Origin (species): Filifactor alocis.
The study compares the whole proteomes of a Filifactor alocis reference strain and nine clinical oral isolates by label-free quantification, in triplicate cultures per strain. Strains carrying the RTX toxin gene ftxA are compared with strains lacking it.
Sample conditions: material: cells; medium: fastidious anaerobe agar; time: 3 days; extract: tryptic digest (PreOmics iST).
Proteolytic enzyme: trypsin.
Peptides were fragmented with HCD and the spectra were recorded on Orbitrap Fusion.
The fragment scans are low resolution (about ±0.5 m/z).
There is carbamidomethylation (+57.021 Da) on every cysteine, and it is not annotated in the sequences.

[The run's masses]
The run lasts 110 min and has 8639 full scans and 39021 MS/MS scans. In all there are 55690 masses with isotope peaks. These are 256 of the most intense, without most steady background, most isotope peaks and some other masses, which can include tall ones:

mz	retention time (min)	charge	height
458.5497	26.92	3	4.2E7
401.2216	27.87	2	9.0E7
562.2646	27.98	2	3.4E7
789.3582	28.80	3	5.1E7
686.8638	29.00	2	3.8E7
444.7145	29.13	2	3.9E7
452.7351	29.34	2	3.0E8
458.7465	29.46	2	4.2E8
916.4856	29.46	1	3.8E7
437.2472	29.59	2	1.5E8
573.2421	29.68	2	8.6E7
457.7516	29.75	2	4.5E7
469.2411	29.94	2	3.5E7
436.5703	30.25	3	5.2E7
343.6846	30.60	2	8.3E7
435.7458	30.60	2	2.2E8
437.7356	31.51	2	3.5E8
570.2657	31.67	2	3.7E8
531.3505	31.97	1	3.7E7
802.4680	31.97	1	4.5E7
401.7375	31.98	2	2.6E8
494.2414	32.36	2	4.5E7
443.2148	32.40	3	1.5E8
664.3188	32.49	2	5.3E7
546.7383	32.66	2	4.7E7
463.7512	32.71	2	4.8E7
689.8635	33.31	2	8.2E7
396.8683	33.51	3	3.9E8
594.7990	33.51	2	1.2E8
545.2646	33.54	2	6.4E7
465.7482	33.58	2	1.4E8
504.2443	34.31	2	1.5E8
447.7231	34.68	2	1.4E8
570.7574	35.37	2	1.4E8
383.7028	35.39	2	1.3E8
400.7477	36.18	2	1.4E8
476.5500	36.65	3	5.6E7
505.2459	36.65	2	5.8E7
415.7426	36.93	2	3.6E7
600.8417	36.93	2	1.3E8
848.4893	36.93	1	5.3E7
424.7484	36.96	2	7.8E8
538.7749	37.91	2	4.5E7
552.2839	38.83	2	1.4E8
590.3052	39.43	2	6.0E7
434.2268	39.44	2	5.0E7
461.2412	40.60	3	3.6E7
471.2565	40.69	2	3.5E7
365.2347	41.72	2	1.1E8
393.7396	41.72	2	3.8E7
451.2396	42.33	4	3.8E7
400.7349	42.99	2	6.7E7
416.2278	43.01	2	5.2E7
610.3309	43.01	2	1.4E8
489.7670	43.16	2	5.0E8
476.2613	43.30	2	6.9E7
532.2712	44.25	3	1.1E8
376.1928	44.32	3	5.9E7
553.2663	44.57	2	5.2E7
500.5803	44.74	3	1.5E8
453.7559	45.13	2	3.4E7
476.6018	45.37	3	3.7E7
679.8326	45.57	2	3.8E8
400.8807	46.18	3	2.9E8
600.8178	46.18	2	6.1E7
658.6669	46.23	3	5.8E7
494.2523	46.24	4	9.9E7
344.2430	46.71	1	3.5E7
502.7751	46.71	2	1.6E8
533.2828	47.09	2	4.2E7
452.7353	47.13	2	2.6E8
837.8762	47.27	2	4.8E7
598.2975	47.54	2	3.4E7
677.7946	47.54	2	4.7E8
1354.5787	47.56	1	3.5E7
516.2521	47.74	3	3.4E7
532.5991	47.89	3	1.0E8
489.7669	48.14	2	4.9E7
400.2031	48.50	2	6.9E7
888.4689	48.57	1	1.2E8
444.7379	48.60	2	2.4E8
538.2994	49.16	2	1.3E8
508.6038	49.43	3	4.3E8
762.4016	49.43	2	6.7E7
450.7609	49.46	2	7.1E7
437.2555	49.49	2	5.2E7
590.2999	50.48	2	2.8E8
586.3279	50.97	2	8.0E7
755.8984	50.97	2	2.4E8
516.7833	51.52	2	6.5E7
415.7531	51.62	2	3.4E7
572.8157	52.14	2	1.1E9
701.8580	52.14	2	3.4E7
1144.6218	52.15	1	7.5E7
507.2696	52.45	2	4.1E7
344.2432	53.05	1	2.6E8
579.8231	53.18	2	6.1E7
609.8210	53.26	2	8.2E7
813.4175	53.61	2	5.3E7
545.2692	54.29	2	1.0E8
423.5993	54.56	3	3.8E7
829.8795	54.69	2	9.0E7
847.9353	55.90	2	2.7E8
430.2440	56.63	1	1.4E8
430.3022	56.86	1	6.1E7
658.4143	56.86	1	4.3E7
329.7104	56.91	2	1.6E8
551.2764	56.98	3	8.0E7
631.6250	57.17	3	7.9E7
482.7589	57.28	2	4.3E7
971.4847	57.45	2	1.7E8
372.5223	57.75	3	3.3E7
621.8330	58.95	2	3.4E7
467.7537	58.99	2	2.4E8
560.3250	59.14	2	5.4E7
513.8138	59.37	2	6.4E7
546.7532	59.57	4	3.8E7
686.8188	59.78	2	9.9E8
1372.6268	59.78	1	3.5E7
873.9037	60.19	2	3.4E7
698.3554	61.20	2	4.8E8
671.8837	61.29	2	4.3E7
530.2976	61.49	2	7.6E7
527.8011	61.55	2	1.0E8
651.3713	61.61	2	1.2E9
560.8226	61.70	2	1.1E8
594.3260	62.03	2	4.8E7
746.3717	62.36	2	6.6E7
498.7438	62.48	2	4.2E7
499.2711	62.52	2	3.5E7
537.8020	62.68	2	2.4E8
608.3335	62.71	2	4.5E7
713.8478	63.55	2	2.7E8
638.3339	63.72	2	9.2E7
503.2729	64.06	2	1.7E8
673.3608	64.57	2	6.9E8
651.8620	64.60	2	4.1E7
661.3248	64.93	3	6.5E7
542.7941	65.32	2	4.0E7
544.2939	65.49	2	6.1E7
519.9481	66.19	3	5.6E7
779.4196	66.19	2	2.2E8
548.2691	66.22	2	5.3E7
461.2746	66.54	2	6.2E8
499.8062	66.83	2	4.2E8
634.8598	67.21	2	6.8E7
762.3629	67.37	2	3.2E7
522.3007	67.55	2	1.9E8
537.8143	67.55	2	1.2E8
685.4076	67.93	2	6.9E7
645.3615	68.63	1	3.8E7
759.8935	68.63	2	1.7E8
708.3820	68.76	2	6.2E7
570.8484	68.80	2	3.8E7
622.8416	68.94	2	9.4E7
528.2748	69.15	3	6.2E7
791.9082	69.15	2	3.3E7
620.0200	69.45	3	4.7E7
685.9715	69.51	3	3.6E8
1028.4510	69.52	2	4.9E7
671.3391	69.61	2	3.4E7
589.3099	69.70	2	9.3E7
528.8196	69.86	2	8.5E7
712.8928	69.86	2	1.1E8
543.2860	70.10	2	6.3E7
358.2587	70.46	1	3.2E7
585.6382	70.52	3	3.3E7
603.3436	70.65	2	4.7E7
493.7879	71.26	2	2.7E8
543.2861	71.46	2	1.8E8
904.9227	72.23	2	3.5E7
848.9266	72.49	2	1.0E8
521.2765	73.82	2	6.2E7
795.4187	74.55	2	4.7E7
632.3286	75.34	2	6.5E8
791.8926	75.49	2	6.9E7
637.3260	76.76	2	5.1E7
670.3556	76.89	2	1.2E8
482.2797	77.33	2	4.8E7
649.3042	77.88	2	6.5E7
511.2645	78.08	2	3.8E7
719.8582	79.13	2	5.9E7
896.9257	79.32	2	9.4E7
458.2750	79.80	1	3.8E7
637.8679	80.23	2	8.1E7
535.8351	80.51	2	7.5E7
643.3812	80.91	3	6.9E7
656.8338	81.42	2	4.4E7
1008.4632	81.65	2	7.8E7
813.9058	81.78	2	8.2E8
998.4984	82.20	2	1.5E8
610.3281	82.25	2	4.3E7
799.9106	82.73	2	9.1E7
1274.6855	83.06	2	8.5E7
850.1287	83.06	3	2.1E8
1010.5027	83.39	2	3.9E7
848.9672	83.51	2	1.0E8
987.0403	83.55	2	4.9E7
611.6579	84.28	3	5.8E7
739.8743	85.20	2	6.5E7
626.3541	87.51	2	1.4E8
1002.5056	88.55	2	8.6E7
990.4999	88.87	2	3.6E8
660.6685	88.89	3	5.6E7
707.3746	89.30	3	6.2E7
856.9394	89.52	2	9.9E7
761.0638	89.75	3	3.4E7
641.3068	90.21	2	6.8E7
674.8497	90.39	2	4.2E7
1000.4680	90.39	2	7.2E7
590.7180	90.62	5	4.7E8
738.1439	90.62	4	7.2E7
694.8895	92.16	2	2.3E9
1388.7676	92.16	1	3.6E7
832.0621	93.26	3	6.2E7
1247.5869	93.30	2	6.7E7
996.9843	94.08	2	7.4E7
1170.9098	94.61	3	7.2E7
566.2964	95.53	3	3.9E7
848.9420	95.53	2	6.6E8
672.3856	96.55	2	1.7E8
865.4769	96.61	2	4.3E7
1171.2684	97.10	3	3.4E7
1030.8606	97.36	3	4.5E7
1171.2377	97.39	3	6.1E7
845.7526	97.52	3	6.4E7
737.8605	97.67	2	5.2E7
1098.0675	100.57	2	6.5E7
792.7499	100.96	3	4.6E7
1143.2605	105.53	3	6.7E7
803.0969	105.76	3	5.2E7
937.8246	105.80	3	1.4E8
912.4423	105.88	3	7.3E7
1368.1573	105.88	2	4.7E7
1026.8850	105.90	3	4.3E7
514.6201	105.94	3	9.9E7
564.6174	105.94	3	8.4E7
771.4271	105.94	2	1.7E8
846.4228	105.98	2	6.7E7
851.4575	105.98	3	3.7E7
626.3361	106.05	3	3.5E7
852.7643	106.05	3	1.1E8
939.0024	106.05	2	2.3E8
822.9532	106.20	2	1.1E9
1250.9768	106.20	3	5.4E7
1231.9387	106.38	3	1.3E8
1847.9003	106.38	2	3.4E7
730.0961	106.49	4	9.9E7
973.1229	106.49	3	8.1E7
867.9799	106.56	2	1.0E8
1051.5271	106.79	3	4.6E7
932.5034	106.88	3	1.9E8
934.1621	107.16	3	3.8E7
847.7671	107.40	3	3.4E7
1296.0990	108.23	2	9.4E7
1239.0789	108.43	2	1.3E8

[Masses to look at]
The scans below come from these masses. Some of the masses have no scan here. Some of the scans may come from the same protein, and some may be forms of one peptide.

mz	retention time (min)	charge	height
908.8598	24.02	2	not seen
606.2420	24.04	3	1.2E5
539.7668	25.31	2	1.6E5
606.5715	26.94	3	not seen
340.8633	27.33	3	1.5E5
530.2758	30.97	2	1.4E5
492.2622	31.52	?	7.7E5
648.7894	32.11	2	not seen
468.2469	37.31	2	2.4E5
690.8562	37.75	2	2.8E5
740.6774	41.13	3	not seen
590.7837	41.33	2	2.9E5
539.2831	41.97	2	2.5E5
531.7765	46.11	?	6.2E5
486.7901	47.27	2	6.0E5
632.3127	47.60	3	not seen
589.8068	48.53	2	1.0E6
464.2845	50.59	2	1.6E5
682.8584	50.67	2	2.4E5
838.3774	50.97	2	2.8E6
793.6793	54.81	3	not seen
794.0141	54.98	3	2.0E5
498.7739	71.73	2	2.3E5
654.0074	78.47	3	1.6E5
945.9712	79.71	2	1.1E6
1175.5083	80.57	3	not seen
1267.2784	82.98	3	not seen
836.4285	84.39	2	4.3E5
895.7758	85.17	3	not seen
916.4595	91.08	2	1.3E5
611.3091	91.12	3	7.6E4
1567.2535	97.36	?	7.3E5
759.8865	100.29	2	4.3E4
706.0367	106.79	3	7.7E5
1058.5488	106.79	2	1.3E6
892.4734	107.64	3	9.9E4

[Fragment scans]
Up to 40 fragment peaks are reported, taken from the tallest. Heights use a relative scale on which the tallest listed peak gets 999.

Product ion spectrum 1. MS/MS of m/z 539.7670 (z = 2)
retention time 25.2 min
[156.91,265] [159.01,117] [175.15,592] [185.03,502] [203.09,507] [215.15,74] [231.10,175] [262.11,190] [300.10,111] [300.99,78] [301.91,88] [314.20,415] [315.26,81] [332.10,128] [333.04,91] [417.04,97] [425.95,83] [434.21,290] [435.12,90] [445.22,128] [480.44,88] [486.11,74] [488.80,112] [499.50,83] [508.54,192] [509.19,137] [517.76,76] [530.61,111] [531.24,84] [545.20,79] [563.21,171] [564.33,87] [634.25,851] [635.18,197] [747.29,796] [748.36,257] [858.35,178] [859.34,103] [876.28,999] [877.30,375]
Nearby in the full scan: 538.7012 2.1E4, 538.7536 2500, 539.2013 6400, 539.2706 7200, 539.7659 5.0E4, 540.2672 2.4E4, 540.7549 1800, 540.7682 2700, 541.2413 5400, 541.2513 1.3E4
Best candidate: TTEIAETADK 0.99
Protein: SLH domain-containing protein (HMPREF0389_01532, D6GTU3)
Peak identities:
262.11,y2
434.21,y4
563.21,y5
634.25,y6
747.29,y7
876.28,y8
203.09,b2
332.10,b3
445.22,b4
545.20,y5-H2O
858.35,y8-H2O
185.03,b2-H2O
314.20,b3-H2O
175.15,a2
530.61,p-H2O 2+
435.12,y4 isotope
635.18,y6 isotope
748.36,y7 isotope
877.30,y8 isotope

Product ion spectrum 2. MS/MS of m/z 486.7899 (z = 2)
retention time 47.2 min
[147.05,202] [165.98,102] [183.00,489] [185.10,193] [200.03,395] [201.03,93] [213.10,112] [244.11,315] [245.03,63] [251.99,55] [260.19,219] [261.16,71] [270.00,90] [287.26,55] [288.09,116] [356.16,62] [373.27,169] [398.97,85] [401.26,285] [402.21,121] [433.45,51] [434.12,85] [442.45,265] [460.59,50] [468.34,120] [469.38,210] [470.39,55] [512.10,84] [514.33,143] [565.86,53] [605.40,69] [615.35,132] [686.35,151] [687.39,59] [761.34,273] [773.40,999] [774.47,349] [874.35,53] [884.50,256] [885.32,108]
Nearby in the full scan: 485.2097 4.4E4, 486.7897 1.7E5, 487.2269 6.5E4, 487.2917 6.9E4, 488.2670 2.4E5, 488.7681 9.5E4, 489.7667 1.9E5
Best candidate: AQSAELILK 0.99
Protein: SLH domain-containing protein (HMPREF0389_01532, D6GTU3)
Peak identities:
147.05,y1
260.19,y2
373.27,y3
244.11,y4 2+
615.35,y5
686.35,y6
773.40,y7
200.03,b2
287.26,b3
356.16,y3-NH3
468.34,y4-H2O
884.50,y8-NH3
183.00,b2-NH3
270.00,b3-NH3
687.39,y6 isotope
774.47,y7 isotope
885.32,y8-NH3 isotope

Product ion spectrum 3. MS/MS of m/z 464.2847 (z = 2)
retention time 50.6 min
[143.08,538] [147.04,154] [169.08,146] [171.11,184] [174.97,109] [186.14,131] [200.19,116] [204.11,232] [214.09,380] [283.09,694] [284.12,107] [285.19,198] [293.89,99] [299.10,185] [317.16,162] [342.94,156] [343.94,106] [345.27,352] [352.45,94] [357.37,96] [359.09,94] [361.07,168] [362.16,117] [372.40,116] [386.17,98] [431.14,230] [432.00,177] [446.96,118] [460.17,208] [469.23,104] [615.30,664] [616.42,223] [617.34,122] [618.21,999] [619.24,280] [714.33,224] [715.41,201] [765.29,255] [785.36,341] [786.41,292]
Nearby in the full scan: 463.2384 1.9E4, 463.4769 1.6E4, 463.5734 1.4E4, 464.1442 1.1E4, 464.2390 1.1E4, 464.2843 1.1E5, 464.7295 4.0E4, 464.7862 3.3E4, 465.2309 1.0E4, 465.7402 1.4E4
Best candidate: AAAVANILGK 0.99
Protein: SLH domain-containing protein (HMPREF0389_01532, D6GTU3)
Peak identities:
147.04,y1
204.11,y2
317.16,y3
615.30,y6
714.33,y7
785.36,y8
143.08,b2
214.09,b3
299.10,y3-H2O
285.19,a4
186.14,a3 or y2-H2O
616.42,y6 isotope

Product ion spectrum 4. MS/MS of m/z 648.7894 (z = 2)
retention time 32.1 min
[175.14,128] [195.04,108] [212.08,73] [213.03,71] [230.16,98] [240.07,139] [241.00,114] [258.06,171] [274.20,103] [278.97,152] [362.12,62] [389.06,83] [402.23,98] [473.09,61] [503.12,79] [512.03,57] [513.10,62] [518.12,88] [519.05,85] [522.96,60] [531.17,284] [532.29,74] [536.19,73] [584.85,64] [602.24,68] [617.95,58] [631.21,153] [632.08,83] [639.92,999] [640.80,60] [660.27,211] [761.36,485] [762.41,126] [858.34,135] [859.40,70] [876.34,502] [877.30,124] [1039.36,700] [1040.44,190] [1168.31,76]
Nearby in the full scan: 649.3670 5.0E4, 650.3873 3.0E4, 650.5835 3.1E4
Best candidate: QEYDTEEQVR 0.99
Protein: SLH domain-containing protein (HMPREF0389_01532, D6GTU3)
Peak identities:
175.14,y1
274.20,y2
402.23,y3
531.17,y4
660.27,y5
761.36,y6
876.34,y7
1039.36,y8
584.85,y9 2+
258.06,b2
536.19,b4
513.10,y4-H2O
858.34,y7-H2O
240.07,b2-H2O
518.12,b4-H2O
230.16,a2
639.92,p-H2O 2+
532.29,y4 isotope
762.41,y6 isotope
1040.44,y8 isotope

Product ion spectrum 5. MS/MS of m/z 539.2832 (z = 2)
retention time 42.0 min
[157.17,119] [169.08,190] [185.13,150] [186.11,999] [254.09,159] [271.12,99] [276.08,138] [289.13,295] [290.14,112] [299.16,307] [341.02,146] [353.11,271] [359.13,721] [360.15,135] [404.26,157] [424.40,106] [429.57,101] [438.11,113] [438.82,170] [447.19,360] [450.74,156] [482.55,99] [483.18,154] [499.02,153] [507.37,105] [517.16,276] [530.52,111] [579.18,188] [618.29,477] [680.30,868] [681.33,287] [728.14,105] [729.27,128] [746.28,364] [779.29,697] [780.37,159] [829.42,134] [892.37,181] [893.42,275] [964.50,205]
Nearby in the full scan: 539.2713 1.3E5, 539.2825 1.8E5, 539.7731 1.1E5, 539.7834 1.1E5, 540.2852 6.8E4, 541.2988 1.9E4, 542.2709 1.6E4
Best candidate: ANIVTGYPDK 0.99
Protein: SLH domain-containing protein (HMPREF0389_01532, D6GTU3)
Peak identities:
359.13,y3
579.18,y5
680.30,y6
779.29,y7
892.37,y8
447.19,y8 2+
186.11,b2
299.16,b3
169.08,b2-NH3
271.12,a3
341.02,y3-H2O or y6 2+
360.15,y3 isotope
681.33,y6 isotope
780.37,y7 isotope

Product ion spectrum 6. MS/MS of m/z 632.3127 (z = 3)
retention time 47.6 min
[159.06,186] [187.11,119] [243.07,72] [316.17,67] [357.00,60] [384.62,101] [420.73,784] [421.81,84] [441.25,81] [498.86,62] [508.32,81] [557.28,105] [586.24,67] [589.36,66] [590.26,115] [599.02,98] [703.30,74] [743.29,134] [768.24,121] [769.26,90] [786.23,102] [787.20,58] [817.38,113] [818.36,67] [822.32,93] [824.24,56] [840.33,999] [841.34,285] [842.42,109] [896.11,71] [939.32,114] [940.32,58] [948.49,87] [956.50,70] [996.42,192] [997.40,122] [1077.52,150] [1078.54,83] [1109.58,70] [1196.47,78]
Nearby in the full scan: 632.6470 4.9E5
Best candidate: NQDNNLSIGVPADHSVSK 0.99
Protein: SLH domain-containing protein (HMPREF0389_01532, D6GTU3)
Peak identities:
557.28,y5
743.29,y7
840.33,y8
420.73,y8 2+
939.32,y9
996.42,y10
498.86,y10 2+
1109.58,y11
1196.47,y12
599.02,y12 2+
243.07,b2
586.24,b5
786.23,b7
956.50,b9
316.17,y3-NH3
703.30,y14-H2O 2+
768.24,b7-H2O
590.26,y12-NH3 2+ or y12-H2O 2+
822.32,y8-H2O or b16-H2O 2+
787.20,b7 isotope
841.34,y8 isotope
940.32,y9 isotope
997.40,y10 isotope

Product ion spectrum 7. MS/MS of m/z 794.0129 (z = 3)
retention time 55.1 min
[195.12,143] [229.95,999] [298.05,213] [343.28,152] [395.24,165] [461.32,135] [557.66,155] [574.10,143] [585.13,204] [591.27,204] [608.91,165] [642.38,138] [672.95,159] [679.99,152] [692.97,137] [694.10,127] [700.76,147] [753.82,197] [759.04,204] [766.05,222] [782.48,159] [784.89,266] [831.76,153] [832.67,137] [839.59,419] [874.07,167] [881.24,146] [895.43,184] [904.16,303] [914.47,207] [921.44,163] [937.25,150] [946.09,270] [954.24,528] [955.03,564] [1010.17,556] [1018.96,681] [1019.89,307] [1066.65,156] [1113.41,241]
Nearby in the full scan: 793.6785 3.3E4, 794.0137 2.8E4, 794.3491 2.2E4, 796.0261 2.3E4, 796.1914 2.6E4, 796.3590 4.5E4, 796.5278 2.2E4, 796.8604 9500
Best candidate: DNIETEYDNTAGHSIEENAEK as its M+1 isotope 0.98
Protein: SLH domain-containing protein (HMPREF0389_01532, D6GTU3)
Peak identities:
461.32,y4
1113.41,y10
557.66,y10 2+
700.76,y13 2+
839.59,y15 2+
904.16,y16 2+
954.24,y17 2+
1018.96,y18 2+
679.99,y18 3+
229.95,b2
343.28,b3
1010.17,y18-H2O 2+

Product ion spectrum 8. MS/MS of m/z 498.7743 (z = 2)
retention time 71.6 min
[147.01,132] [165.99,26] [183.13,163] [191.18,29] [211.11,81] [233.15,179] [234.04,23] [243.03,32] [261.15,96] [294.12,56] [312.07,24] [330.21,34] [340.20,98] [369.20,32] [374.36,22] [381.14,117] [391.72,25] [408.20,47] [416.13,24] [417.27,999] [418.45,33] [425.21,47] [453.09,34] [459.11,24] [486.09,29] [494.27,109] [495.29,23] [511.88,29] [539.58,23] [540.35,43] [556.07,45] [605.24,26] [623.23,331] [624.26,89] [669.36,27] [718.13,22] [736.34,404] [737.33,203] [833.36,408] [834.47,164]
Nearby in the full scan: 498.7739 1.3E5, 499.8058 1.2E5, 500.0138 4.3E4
Best candidate: YPLELSFK 0.99
Protein: SLH domain-containing protein (HMPREF0389_01532, D6GTU3)
Peak identities:
147.01,y1
294.12,y2
381.14,y3
494.27,y4
623.23,y5
312.07,y5 2+
736.34,y6
833.36,y7
417.27,y7 2+
261.15,b2
605.24,y5-H2O
243.03,b2-H2O
233.15,a2
495.29,y4 isotope
624.26,y5 isotope
737.33,y6 isotope
834.47,y7 isotope

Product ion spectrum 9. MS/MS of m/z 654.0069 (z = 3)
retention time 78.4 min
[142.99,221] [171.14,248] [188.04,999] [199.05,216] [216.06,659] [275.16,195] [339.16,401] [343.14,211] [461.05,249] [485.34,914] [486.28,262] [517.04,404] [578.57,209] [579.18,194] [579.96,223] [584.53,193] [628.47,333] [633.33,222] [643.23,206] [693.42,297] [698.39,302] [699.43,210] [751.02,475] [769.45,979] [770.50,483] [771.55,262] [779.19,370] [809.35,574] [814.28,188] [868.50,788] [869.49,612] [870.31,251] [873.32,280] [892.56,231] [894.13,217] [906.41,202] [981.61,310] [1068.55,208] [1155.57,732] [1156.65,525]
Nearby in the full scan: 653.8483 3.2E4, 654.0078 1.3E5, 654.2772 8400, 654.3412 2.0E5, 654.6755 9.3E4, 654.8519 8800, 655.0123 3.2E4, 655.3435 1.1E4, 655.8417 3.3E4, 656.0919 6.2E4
Best candidate: NTEDDMVSSLVANVPIKK 0.99
Protein: Cell division topological specificity factor (minE, D6GSJ4)
Peak identities:
275.16,y2
485.34,y4
584.53,y5
698.39,y6
769.45,y7
868.50,y8
981.61,y9
1068.55,y10
1155.57,y11
578.57,y11 2+
693.42,y13 2+
751.02,y14 2+
873.32,y16 2+
216.06,b2
199.05,b2-NH3
188.04,a2
486.28,y4 isotope
770.50,y7 isotope
1156.65,y11 isotope

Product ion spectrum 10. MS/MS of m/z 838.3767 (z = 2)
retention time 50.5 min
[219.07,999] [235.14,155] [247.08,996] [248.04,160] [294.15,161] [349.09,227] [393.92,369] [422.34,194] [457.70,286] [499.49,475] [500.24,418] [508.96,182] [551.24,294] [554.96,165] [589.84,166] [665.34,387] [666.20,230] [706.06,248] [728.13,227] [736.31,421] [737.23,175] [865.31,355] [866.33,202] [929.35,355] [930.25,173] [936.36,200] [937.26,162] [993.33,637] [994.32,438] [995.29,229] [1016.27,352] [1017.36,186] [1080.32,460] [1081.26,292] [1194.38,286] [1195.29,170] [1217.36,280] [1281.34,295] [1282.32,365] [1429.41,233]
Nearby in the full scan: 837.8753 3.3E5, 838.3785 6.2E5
Best candidate: no reliable match

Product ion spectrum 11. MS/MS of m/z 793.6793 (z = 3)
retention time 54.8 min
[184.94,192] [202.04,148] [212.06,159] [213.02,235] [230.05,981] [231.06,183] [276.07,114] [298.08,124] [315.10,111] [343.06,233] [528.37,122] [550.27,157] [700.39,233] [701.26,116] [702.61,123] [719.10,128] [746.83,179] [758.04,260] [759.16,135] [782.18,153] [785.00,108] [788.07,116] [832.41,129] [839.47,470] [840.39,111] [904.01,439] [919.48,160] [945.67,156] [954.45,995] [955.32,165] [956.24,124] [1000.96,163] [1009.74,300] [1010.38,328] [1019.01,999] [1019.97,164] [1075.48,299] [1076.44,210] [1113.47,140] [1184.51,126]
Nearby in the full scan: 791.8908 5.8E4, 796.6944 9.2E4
Best candidate: DNIETEYDNTAGHSIEENAEK 0.99
Protein: SLH domain-containing protein (HMPREF0389_01532, D6GTU3)
Peak identities:
276.07,y2
719.10,y6
832.41,y7
919.48,y8
1113.47,y10
1184.51,y11
700.39,y13 2+
758.04,y14 2+
839.47,y15 2+
904.01,y16 2+
954.45,y17 2+
1019.01,y18 2+
1075.48,y19 2+
230.05,b2
343.06,b3
212.06,b2-H2O
213.02,b2-NH3
202.04,a2
315.10,a3
1010.38,y18-H2O 2+ or y18-NH3 2+

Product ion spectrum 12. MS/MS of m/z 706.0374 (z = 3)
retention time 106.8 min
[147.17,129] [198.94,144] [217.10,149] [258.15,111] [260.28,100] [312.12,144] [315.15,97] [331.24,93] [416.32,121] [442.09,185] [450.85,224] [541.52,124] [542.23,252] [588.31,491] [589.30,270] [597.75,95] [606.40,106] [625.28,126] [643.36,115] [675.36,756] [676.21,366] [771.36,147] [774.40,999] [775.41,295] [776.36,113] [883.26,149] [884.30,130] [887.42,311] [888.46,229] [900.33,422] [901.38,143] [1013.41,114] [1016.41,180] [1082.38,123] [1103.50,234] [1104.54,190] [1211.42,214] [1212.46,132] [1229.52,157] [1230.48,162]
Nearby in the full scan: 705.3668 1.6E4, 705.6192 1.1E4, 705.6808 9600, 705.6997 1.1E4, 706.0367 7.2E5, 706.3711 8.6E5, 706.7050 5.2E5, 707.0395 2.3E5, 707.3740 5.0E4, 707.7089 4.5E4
Best candidate: QWNITQELSEIVSGAEALK 0.99
Protein: ATP synthase gamma chain (atpG, D6GTQ9)
Peak identities:
147.17,y1
260.28,y2
331.24,y3
588.31,y6
675.36,y7
774.40,y8
887.42,y9
1016.41,y10
1103.50,y11
315.15,b2
542.23,b4
643.36,b5
771.36,b6
900.33,b7
450.85,b7 2+
1013.41,b8
1229.52,b10
625.28,b5-H2O
883.26,b7-NH3
606.40,b10-H2O 2+
676.21,y7 isotope
775.41,y8 isotope
1104.54,y11 isotope

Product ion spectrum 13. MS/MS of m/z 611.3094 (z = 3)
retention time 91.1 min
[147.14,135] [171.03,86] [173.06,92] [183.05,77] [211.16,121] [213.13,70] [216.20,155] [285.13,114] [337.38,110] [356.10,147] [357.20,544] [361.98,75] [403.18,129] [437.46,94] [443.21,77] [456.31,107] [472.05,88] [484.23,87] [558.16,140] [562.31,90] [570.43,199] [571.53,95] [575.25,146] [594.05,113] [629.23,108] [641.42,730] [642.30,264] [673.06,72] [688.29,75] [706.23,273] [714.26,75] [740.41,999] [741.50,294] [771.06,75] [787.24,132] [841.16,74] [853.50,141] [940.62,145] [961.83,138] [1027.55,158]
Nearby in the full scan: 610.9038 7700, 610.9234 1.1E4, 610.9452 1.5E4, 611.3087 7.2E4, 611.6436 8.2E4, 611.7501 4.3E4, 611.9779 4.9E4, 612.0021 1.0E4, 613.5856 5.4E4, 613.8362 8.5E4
Against scan 9, this peptide measures about 128.09 Da lighter. Shared peaks include that scan's b2. Shifted by that mass: scan 9's y2 to 147.14 (y1 here), y4 to 357.20 (y3 here), y5 to 456.31 (y4 here), y6 to 570.43 (y5 here), y7 to 641.42 (y6 here).
Best candidate: NTEDDMVSSLVANVPIK 0.99
Protein: Cell division topological specificity factor (minE, D6GSJ4)
Peak identities:
147.14,y1
357.20,y3
456.31,y4
570.43,y5
641.42,y6
740.41,y7
853.50,y8
940.62,y9
1027.55,y10
629.23,y12 2+
216.20,b2
575.25,b5
706.23,b6
443.21,b4-NH3
558.16,b5-NH3
688.29,b6-H2O
787.24,b7-H2O or b15 2+
571.53,y5 isotope
642.30,y6 isotope
741.50,y7 isotope

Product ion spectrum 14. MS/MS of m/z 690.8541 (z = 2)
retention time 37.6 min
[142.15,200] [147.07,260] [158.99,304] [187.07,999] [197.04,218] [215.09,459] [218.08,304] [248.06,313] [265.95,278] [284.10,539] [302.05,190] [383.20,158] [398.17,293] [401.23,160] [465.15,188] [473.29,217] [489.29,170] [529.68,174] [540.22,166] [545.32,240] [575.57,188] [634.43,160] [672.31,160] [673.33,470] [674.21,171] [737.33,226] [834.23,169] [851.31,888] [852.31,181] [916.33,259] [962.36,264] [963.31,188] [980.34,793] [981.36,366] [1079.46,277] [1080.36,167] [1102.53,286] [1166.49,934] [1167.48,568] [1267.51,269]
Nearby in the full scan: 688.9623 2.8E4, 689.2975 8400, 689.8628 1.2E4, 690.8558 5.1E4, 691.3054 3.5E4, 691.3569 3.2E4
Best candidate: ITSVENTM[Oxidation]QITK 0.99
Protein: ATP synthase gamma chain (atpG, D6GTQ9)
Peak identities:
147.07,y1
248.06,y2
489.29,y4
737.33,y6
851.31,y7
980.34,y8
1079.46,y9
540.22,y9 2+
1166.49,y10
1267.51,y11
634.43,y11 2+
215.09,b2
302.05,b3
401.23,b4
962.36,y8-H2O
197.04,b2-H2O
284.10,b3-H2O
383.20,b4-H2O
187.07,a2
852.31,y7 isotope
963.31,y8-H2O isotope
981.36,y8 isotope
1080.36,y9 isotope
1167.48,y10 isotope

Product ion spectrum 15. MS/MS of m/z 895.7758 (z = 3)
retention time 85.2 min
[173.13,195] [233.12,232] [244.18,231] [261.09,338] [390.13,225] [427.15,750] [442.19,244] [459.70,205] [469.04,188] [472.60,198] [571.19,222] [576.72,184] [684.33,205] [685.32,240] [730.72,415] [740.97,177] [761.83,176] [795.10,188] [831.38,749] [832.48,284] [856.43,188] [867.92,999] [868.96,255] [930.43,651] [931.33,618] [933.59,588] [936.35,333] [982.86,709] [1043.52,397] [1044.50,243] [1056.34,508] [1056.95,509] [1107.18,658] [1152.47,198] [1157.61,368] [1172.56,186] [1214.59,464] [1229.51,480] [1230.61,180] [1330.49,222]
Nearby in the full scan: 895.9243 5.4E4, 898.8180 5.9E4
Best candidate: EQNTTFVMPDRDTTITAEFITVR 0.99
Protein: SLH domain-containing protein (HMPREF0389_01532, D6GTU3)
Peak identities:
936.35,y8
469.04,y8 2+
684.33,y12 2+
761.83,y13 2+
867.92,y15 2+
933.59,y16 2+
982.86,y17 2+
1056.95,y18 2+
1107.18,y19 2+
1157.61,y20 2+
1214.59,y21 2+

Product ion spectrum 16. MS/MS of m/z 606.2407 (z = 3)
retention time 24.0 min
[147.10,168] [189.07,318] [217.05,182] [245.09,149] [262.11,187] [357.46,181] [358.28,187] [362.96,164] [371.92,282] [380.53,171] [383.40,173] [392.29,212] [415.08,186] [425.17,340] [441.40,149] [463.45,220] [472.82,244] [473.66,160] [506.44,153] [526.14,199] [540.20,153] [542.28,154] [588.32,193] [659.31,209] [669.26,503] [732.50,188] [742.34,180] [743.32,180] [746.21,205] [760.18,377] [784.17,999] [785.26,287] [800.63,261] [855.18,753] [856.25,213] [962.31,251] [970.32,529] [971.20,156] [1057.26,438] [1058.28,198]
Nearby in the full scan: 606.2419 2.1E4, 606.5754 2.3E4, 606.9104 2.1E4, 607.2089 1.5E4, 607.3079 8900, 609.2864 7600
Best candidate: DTDRNGTSDADEDYDK 0.99
Protein: SLH domain-containing protein (HMPREF0389_01532, D6GTU3)
Peak identities:
147.10,y1
262.11,y2
425.17,y3
540.20,y4
669.26,y5
784.17,y6
855.18,y7
970.32,y8
1057.26,y9
800.63,y14 2+
217.05,b2
659.31,b6
760.18,b7
380.53,b7 2+
962.31,b9
742.34,b7-H2O
415.08,b8-H2O 2+
472.82,b9-H2O 2+
189.07,a2
245.09,y2-NH3 or b4 2+
785.26,y6 isotope
856.25,y7 isotope
971.20,y8 isotope
1058.28,y9 isotope

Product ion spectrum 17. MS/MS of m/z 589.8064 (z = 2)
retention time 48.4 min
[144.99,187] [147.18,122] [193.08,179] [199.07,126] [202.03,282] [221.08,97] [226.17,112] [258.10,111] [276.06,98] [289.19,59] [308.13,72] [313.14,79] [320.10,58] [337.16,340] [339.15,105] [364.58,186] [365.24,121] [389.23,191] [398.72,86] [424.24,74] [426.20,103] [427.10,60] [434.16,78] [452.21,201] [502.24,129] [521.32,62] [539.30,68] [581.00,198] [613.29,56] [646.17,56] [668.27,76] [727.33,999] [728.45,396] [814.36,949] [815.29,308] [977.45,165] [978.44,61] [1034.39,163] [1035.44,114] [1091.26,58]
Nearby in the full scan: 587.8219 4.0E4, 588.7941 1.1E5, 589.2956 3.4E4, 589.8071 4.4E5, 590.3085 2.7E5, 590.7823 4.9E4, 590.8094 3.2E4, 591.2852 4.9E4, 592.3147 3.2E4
Best candidate: SGGYSPQILEK 0.99
Protein: Cell division topological specificity factor (minE, D6GSJ4)
Peak identities:
147.18,y1
276.06,y2
389.23,y3
502.24,y4
727.33,y6
814.36,y7
977.45,y8
1034.39,y9
144.99,b2
202.03,b3
365.24,b4
452.21,b5
258.10,y2-H2O
613.29,y5-NH3
398.72,y7-H2O 2+
434.16,b5-H2O
337.16,a4
424.24,a5
581.00,p-H2O 2+
728.45,y6 isotope
815.29,y7 isotope
978.44,y8 isotope
1035.44,y9 isotope

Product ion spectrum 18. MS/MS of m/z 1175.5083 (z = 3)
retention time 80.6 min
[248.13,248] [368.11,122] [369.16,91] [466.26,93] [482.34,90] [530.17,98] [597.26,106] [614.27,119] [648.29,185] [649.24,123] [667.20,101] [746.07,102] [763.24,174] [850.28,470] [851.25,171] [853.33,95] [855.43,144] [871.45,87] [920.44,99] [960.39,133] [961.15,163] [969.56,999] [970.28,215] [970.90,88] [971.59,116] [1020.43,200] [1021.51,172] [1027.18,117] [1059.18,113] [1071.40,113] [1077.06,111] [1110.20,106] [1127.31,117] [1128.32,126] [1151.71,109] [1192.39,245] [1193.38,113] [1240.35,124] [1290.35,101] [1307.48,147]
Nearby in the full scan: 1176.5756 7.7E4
Best candidate: DGLTNLQEQQLETDPSDDDTDGDGLSDGDEVTK as its M+2 isotope 0.98
Protein: SLH domain-containing protein (HMPREF0389_01532, D6GTU3)
Peak identities:
248.13,y2
648.29,y6
763.24,y7
850.28,y8
482.34,y9 2+
1020.43,y10
1192.39,y12
1307.48,y13
969.56,y19 2+
1027.18,y20 2+
614.27,b6
871.45,b8
1127.31,b10
960.39,y19-H2O 2+
853.33,b8-H2O
597.26,b6-NH3 or y12 2+
851.25,y8 isotope
1193.38,y12 isotope

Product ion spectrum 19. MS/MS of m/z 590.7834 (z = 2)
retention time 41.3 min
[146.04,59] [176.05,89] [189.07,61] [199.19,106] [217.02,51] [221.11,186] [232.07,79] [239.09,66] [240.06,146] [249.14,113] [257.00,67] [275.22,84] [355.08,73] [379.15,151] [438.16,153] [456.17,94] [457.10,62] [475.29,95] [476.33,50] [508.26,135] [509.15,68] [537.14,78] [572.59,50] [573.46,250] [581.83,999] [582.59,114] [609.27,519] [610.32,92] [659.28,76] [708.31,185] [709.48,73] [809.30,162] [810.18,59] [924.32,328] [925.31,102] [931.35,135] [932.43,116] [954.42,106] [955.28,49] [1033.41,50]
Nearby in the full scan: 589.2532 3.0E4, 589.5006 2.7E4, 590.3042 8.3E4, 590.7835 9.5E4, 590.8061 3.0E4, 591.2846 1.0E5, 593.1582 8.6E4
Best candidate: QQDTVTEFGR 0.99
Protein: SLH domain-containing protein (HMPREF0389_01532, D6GTU3)
Peak identities:
232.07,y2
379.15,y3
508.26,y4
609.27,y5
708.31,y6
809.30,y7
924.32,y8
257.00,b2
239.09,b2-H2O
240.06,b2-NH3
355.08,b3-NH3
456.17,b4-NH3
931.35,b8-H2O
581.83,p-H2O 2+
610.32,y5 isotope
709.48,y6 isotope
810.18,y7 isotope
925.31,y8 isotope

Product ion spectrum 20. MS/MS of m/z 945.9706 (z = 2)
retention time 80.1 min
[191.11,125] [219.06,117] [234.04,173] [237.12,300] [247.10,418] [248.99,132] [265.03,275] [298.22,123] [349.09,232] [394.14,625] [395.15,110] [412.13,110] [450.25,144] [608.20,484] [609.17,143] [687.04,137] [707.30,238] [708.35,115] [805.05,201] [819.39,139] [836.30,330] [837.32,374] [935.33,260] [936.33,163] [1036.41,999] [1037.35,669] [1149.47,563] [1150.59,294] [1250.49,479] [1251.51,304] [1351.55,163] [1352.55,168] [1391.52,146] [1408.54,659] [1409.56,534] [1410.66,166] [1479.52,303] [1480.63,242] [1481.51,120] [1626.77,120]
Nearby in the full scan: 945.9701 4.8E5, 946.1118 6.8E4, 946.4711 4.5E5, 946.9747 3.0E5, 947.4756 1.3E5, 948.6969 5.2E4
Best candidate: no confident match

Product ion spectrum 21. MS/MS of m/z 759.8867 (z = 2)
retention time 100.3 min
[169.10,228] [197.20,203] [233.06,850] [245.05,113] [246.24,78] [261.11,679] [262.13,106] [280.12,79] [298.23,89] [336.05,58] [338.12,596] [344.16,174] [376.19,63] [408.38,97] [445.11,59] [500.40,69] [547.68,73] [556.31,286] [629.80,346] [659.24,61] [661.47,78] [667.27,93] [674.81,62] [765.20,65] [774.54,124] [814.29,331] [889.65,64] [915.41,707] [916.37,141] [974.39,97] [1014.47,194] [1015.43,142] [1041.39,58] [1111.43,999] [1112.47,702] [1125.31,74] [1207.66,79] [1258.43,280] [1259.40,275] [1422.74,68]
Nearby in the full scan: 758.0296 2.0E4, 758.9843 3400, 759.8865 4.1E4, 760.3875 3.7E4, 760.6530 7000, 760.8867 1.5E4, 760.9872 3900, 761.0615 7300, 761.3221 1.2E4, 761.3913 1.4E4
Best candidate: FIFPVTFDVDYR 0.99
Protein: SLH domain-containing protein (HMPREF0389_01532, D6GTU3)
Peak identities:
338.12,y2
667.27,y5
814.29,y6
915.41,y7
1014.47,y8
1111.43,y9
556.31,y9 2+
1258.43,y10
629.80,y10 2+
261.11,b2
233.06,a2
916.37,y7 isotope
1015.43,y8 isotope
1112.47,y9 isotope
1259.40,y10 isotope

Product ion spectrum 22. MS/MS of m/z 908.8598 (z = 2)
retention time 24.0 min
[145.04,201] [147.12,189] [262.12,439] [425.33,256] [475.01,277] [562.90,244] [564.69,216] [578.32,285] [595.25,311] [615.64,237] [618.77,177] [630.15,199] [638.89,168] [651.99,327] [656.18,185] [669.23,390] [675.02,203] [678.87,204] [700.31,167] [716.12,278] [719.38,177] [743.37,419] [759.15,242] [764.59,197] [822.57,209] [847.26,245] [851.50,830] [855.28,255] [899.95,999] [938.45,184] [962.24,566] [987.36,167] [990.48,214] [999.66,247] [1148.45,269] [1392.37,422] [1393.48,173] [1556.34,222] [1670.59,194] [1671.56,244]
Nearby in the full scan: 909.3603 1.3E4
The same neutral mass as scan 16, at another charge and at about the same time. The peaks in common include that scan's b9, y1, y2, y3, y5 and y7.
Best candidate: DTDRNGTSDADEDYDK 0.99
Protein: SLH domain-containing protein (HMPREF0389_01532, D6GTU3)
Peak identities:
147.12,y1
262.12,y2
425.33,y3
669.23,y5
855.28,y7
743.37,y13 2+
851.50,y15 2+
847.26,b8
962.24,b9
1148.45,b11
1392.37,b13
1670.59,b15
656.18,y12-H2O 2+
899.95,p-H2O 2+
1393.48,b13 isotope
1671.56,b15 isotope

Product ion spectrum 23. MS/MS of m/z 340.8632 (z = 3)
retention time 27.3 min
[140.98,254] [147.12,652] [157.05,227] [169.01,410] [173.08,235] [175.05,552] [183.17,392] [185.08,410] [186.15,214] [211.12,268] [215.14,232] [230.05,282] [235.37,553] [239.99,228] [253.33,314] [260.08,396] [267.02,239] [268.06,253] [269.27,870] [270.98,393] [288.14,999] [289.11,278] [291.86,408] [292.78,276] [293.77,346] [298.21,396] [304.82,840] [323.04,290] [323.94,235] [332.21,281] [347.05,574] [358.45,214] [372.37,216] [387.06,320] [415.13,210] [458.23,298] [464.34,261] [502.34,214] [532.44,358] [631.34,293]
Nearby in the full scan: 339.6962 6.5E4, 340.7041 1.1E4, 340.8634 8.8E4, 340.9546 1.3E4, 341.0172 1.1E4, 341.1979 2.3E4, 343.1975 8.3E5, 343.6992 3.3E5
Best candidate: unassigned

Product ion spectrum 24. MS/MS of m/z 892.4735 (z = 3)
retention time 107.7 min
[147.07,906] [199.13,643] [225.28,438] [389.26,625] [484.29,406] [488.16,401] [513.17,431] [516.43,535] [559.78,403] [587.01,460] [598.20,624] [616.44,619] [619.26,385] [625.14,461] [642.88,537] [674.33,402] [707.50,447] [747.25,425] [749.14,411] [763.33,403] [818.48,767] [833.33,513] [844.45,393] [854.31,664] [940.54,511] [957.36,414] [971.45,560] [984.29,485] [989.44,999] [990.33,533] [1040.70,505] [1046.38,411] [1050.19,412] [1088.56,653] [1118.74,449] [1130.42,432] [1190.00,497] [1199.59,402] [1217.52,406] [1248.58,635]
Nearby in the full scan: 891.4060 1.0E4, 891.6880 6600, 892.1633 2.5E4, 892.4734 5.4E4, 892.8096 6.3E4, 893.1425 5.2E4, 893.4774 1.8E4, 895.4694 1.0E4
Best candidate: LQAEILSVITNYLEVDEEQVEIK 0.90
Protein: Cell division topological specificity factor (minE, D6GSJ4)
Peak identities:
147.07,y1
389.26,y3
488.16,y4
616.44,y5
989.44,y8
1088.56,y9
1217.52,y10
747.25,y12 2+
844.45,b15 2+
1199.59,b21-H2O 2+ or y10-H2O
990.33,y8 isotope

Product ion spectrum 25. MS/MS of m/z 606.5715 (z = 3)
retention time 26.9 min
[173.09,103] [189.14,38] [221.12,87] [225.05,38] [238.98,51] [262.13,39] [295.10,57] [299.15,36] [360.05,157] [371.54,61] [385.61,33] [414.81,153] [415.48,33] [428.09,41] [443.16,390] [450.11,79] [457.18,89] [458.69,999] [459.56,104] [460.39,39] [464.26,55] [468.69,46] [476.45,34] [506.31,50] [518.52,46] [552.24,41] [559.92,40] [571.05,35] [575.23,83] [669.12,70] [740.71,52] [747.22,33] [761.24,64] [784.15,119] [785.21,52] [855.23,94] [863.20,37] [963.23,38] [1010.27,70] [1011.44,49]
Compared with scan 22, this peptide measures about 0.99 Da heavier. The peaks in common include that scan's y2, y5 and y7.
Best candidate: DTDRN[Deamidated]GTSDADEDYDK 0.60
Protein: SLH domain-containing protein (HMPREF0389_01532, D6GTU3), if the peptide is right
Peak identities:
262.13,y2
669.12,y5
784.15,y6
855.23,y7
428.09,y7 2+
761.24,b7
963.23,b9
575.23,b11 2+
785.21,y6 isotope

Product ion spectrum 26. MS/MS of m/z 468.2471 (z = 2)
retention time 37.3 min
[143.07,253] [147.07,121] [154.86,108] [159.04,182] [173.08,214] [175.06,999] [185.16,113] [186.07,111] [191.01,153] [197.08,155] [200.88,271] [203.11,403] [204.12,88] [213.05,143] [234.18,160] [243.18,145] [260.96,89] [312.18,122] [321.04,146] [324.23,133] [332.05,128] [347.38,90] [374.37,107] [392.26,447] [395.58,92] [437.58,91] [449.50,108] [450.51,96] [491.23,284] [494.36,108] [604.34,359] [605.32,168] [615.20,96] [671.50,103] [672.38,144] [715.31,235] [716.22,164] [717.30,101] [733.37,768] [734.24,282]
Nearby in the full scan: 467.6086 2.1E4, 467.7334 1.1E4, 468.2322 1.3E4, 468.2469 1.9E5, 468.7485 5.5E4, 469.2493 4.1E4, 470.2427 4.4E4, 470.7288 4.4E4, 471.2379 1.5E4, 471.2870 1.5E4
Best candidate: AMELVASSK 0.99
Protein: ATP synthase gamma chain (atpG, D6GTQ9)
Peak identities:
147.07,y1
234.18,y2
321.04,y3
392.26,y4
491.23,y5
604.34,y6
733.37,y7
203.11,b2
332.05,b3
615.20,b6
175.06,a2
605.32,y6 isotope
734.24,y7 isotope

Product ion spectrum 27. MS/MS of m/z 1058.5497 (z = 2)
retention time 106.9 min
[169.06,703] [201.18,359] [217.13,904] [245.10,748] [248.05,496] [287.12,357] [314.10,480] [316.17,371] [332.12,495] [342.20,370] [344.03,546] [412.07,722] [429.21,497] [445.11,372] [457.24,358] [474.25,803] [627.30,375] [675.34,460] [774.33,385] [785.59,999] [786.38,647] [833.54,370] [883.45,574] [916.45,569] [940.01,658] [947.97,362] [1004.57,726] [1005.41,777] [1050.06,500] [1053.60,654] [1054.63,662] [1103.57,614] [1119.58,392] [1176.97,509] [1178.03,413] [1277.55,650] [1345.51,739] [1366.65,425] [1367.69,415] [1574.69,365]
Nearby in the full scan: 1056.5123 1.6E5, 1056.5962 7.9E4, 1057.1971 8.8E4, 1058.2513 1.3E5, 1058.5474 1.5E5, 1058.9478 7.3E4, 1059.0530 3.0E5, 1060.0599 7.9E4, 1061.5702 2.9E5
Same neutral mass as scan 12, in a different charge state and at about the same time. Recurring here: that scan's y7, y8 and y11.
Best candidate: QWNITQELSEIVSGAEALK 0.90
Protein: ATP synthase gamma chain (atpG, D6GTQ9)
Peak identities:
675.34,y7
774.33,y8
1103.57,y11
1345.51,y13
1574.69,y15
429.21,b3
412.07,b3-NH3
883.45,b7-NH3
287.12,a2

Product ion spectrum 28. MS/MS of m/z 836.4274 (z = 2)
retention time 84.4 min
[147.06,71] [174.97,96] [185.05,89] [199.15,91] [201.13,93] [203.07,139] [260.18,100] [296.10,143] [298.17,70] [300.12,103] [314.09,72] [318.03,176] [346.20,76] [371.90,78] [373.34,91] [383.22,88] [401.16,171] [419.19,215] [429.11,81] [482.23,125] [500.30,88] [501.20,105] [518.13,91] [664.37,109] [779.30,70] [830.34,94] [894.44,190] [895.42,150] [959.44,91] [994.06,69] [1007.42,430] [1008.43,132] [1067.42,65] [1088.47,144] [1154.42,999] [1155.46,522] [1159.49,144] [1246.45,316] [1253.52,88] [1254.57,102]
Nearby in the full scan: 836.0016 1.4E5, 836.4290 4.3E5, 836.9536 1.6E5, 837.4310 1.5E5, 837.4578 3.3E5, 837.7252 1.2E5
Best candidate: TTDTVFLDDYQIIK 0.99
Protein: SLH domain-containing protein (HMPREF0389_01532, D6GTU3)
Peak identities:
147.06,y1
260.18,y2
373.34,y3
664.37,y5
779.30,y6
894.44,y7
1007.42,y8
1154.42,y9
1253.52,y10
203.07,b2
318.03,b3
419.19,b4
518.13,b5
1008.43,b9
185.05,b2-H2O
300.12,b3-H2O
401.16,b4-H2O
500.30,b5-H2O
174.97,a2
501.20,y4 or b5-NH3
1155.46,y9 isotope

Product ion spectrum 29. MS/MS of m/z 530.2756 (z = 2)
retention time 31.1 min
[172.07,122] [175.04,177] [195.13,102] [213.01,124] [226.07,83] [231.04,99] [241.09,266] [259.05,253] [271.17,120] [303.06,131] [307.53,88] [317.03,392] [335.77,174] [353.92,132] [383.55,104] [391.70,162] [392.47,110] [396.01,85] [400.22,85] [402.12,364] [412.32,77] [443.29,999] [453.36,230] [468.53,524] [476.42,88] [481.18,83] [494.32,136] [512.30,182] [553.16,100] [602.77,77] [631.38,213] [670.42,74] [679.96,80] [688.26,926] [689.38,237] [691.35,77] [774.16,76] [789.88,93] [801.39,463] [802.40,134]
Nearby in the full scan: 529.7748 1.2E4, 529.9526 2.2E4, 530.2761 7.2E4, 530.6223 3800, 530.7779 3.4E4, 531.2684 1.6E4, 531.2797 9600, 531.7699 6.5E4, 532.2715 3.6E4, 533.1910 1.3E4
Best candidate: EELGTQVQR 0.99
Protein: SLH domain-containing protein (HMPREF0389_01532, D6GTU3)
Peak identities:
175.04,y1
303.06,y2
402.12,y3
631.38,y5
688.26,y6
801.39,y7
259.05,b2
670.42,y6-H2O
241.09,b2-H2O
231.04,a2
689.38,y6 isotope
802.40,y7 isotope

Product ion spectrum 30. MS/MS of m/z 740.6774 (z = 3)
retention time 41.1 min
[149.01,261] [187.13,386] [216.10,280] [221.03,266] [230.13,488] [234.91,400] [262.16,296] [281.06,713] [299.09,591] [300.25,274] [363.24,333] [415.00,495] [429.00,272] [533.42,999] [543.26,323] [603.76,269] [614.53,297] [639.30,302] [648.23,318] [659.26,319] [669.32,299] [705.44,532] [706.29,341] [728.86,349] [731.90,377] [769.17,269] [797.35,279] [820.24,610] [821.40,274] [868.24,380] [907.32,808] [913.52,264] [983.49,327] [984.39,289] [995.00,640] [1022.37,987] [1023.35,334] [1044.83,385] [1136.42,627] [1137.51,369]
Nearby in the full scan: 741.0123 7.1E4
Best candidate: LTKPVEEADTNDSDGDGLTDK 0.99
Protein: SLH domain-containing protein (HMPREF0389_01532, D6GTU3)
Peak identities:
262.16,y2
363.24,y3
533.42,y5
648.23,y6
705.44,y7
820.24,y8
907.32,y9
1022.37,y10
1136.42,y11
669.32,y19 3+
221.03,b4 2+
797.35,b7
868.24,b8
983.49,b9
543.26,b10 2+
187.13,a2
821.40,y8 isotope
1023.35,y10 isotope
1137.51,y11 isotope

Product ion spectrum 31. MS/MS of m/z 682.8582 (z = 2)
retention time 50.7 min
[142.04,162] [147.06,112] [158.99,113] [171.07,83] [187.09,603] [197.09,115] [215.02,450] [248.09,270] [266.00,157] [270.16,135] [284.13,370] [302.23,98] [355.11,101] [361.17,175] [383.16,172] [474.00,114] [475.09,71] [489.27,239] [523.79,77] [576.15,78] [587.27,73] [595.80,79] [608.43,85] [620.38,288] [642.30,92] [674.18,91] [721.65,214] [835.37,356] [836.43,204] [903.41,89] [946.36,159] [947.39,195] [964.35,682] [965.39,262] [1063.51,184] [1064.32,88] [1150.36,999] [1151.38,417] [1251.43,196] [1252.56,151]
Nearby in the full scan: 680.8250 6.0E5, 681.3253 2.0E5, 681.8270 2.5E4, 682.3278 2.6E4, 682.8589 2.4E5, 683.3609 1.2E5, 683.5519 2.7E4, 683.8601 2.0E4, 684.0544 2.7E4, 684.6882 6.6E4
Relative to scan 14, this peptide measures about 15.99 Da lighter. Recurring here: scan 14's b2, b3, y1, y2 and y4. Moved by the same mass: that scan's y7 to 835.37, y8 to 964.35, y9 to 1063.51, y10 to 1150.36, y11 to 1251.43.
Best candidate: ITSVENTMQITK 0.99
Protein: ATP synthase gamma chain (atpG, D6GTQ9)
Peak identities:
147.06,y1
248.09,y2
361.17,y3
489.27,y4
620.38,y5
835.37,y7
964.35,y8
1063.51,y9
1150.36,y10
576.15,y10 2+
1251.43,y11
215.02,b2
302.23,b3
946.36,y8-H2O
947.39,y8-NH3
197.09,b2-H2O
284.13,b3-H2O
383.16,b4-H2O
187.09,a2
836.43,y7 isotope
965.39,y8 isotope
1064.32,y9 isotope
1151.38,y10 isotope
1252.56,y11 isotope

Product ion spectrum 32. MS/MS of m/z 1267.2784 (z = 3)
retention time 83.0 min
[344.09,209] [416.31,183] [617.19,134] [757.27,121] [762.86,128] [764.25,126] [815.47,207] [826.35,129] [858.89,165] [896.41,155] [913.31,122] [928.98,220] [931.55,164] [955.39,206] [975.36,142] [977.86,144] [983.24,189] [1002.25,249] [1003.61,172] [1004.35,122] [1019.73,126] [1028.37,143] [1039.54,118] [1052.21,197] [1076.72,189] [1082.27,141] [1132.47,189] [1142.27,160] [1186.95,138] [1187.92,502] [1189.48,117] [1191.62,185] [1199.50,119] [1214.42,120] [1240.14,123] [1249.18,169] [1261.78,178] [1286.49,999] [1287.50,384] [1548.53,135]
Best candidate: IRQTTSENAMTDSIYQSENPFVPSVTGEVAGDINK as its M+1 isotope 0.85
Protein: SLH domain-containing protein (HMPREF0389_01532, D6GTU3)
Peak identities:
617.19,y6
1003.61,y10
1189.48,y12
1286.49,y13
815.47,y16 2+
344.09,b6 2+
1132.47,b10
1028.37,b18 2+
913.31,b8-NH3
1076.72,b19-H2O 2+
955.39,b17-NH3 2+ or b17-H2O 2+
1287.50,y13 isotope

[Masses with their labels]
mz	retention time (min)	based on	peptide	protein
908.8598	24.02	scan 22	DTDRNGTSDADEDYDK	SLH domain-containing protein (D6GTU3)
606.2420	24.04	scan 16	DTDRNGTSDADEDYDK	SLH domain-containing protein (D6GTU3)
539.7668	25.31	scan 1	TTEIAETADK	SLH domain-containing protein (D6GTU3)
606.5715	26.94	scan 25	DTDRN[Deamidated]GTSDADEDYDK (uncertain)	SLH domain-containing protein (D6GTU3), if the peptide is right
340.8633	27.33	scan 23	unknown	-
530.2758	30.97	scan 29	EELGTQVQR	SLH domain-containing protein (D6GTU3)
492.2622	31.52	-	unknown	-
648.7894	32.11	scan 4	QEYDTEEQVR	SLH domain-containing protein (D6GTU3)
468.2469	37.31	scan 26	AMELVASSK	atpG
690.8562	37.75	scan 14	ITSVENTM[Oxidation]QITK	atpG
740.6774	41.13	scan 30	LTKPVEEADTNDSDGDGLTDK	SLH domain-containing protein (D6GTU3)
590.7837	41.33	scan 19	QQDTVTEFGR	SLH domain-containing protein (D6GTU3)
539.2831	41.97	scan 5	ANIVTGYPDK	SLH domain-containing protein (D6GTU3)
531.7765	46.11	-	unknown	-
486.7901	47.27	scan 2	AQSAELILK	SLH domain-containing protein (D6GTU3)
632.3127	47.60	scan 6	NQDNNLSIGVPADHSVSK	SLH domain-containing protein (D6GTU3)
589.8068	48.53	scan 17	SGGYSPQILEK	minE
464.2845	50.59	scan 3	AAAVANILGK	SLH domain-containing protein (D6GTU3)
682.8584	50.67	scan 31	ITSVENTMQITK	atpG
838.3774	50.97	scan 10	unknown	-
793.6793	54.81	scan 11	DNIETEYDNTAGHSIEENAEK	SLH domain-containing protein (D6GTU3)
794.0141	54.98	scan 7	DNIETEYDNTAGHSIEENAEK as its M+1 isotope	SLH domain-containing protein (D6GTU3)
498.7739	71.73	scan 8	YPLELSFK	SLH domain-containing protein (D6GTU3)
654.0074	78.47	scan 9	NTEDDMVSSLVANVPIKK	minE
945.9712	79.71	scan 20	unknown	-
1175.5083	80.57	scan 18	DGLTNLQEQQLETDPSDDDTDGDGLSDGDEVTK as its M+2 isotope	SLH domain-containing protein (D6GTU3)
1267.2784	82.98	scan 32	IRQTTSENAMTDSIYQSENPFVPSVTGEVAGDINK as its M+1 isotope	SLH domain-containing protein (D6GTU3)
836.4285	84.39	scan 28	TTDTVFLDDYQIIK	SLH domain-containing protein (D6GTU3)
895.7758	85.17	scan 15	EQNTTFVMPDRDTTITAEFITVR	SLH domain-containing protein (D6GTU3)
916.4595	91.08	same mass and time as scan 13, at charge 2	NTEDDMVSSLVANVPIK	minE
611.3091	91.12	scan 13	NTEDDMVSSLVANVPIK	minE
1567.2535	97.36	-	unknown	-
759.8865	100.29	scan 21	FIFPVTFDVDYR	SLH domain-containing protein (D6GTU3)
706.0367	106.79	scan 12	QWNITQELSEIVSGAEALK	atpG
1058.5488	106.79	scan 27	QWNITQELSEIVSGAEALK	atpG
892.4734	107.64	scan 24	LQAEILSVITNYLEVDEEQVEIK	minE

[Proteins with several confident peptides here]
- Scans 1, 2, 3, 4, 5, 6, 7, 8, 11, 15, 16, 18, 19, 21, 22, 28, 29, 30 and 32: 17 peptides of SLH domain-containing protein (HMPREF0389_01532, D6GTU3). These scans cover residues 83-91, 196-205, 416-438, 479-527, 570-604, 641-648, 762-779, 850-880, 1153-1196, 1347-1358, 1524-1533, 1630-1639 and 1662-1671 of its 1824 residues. Scan 25 may belong here too.
- Scans 9, 13, 17 and 24: 4 peptides of Cell division topological specificity factor (minE, D6GSJ4). These scans cover residues 30-63 and 70-87 of its 89 residues.
- Scans 12, 14, 26, 27 and 31: 3 peptides of ATP synthase gamma chain (atpG, D6GTQ9). These scans cover residues 12-32 and 267-285 of its 285 residues.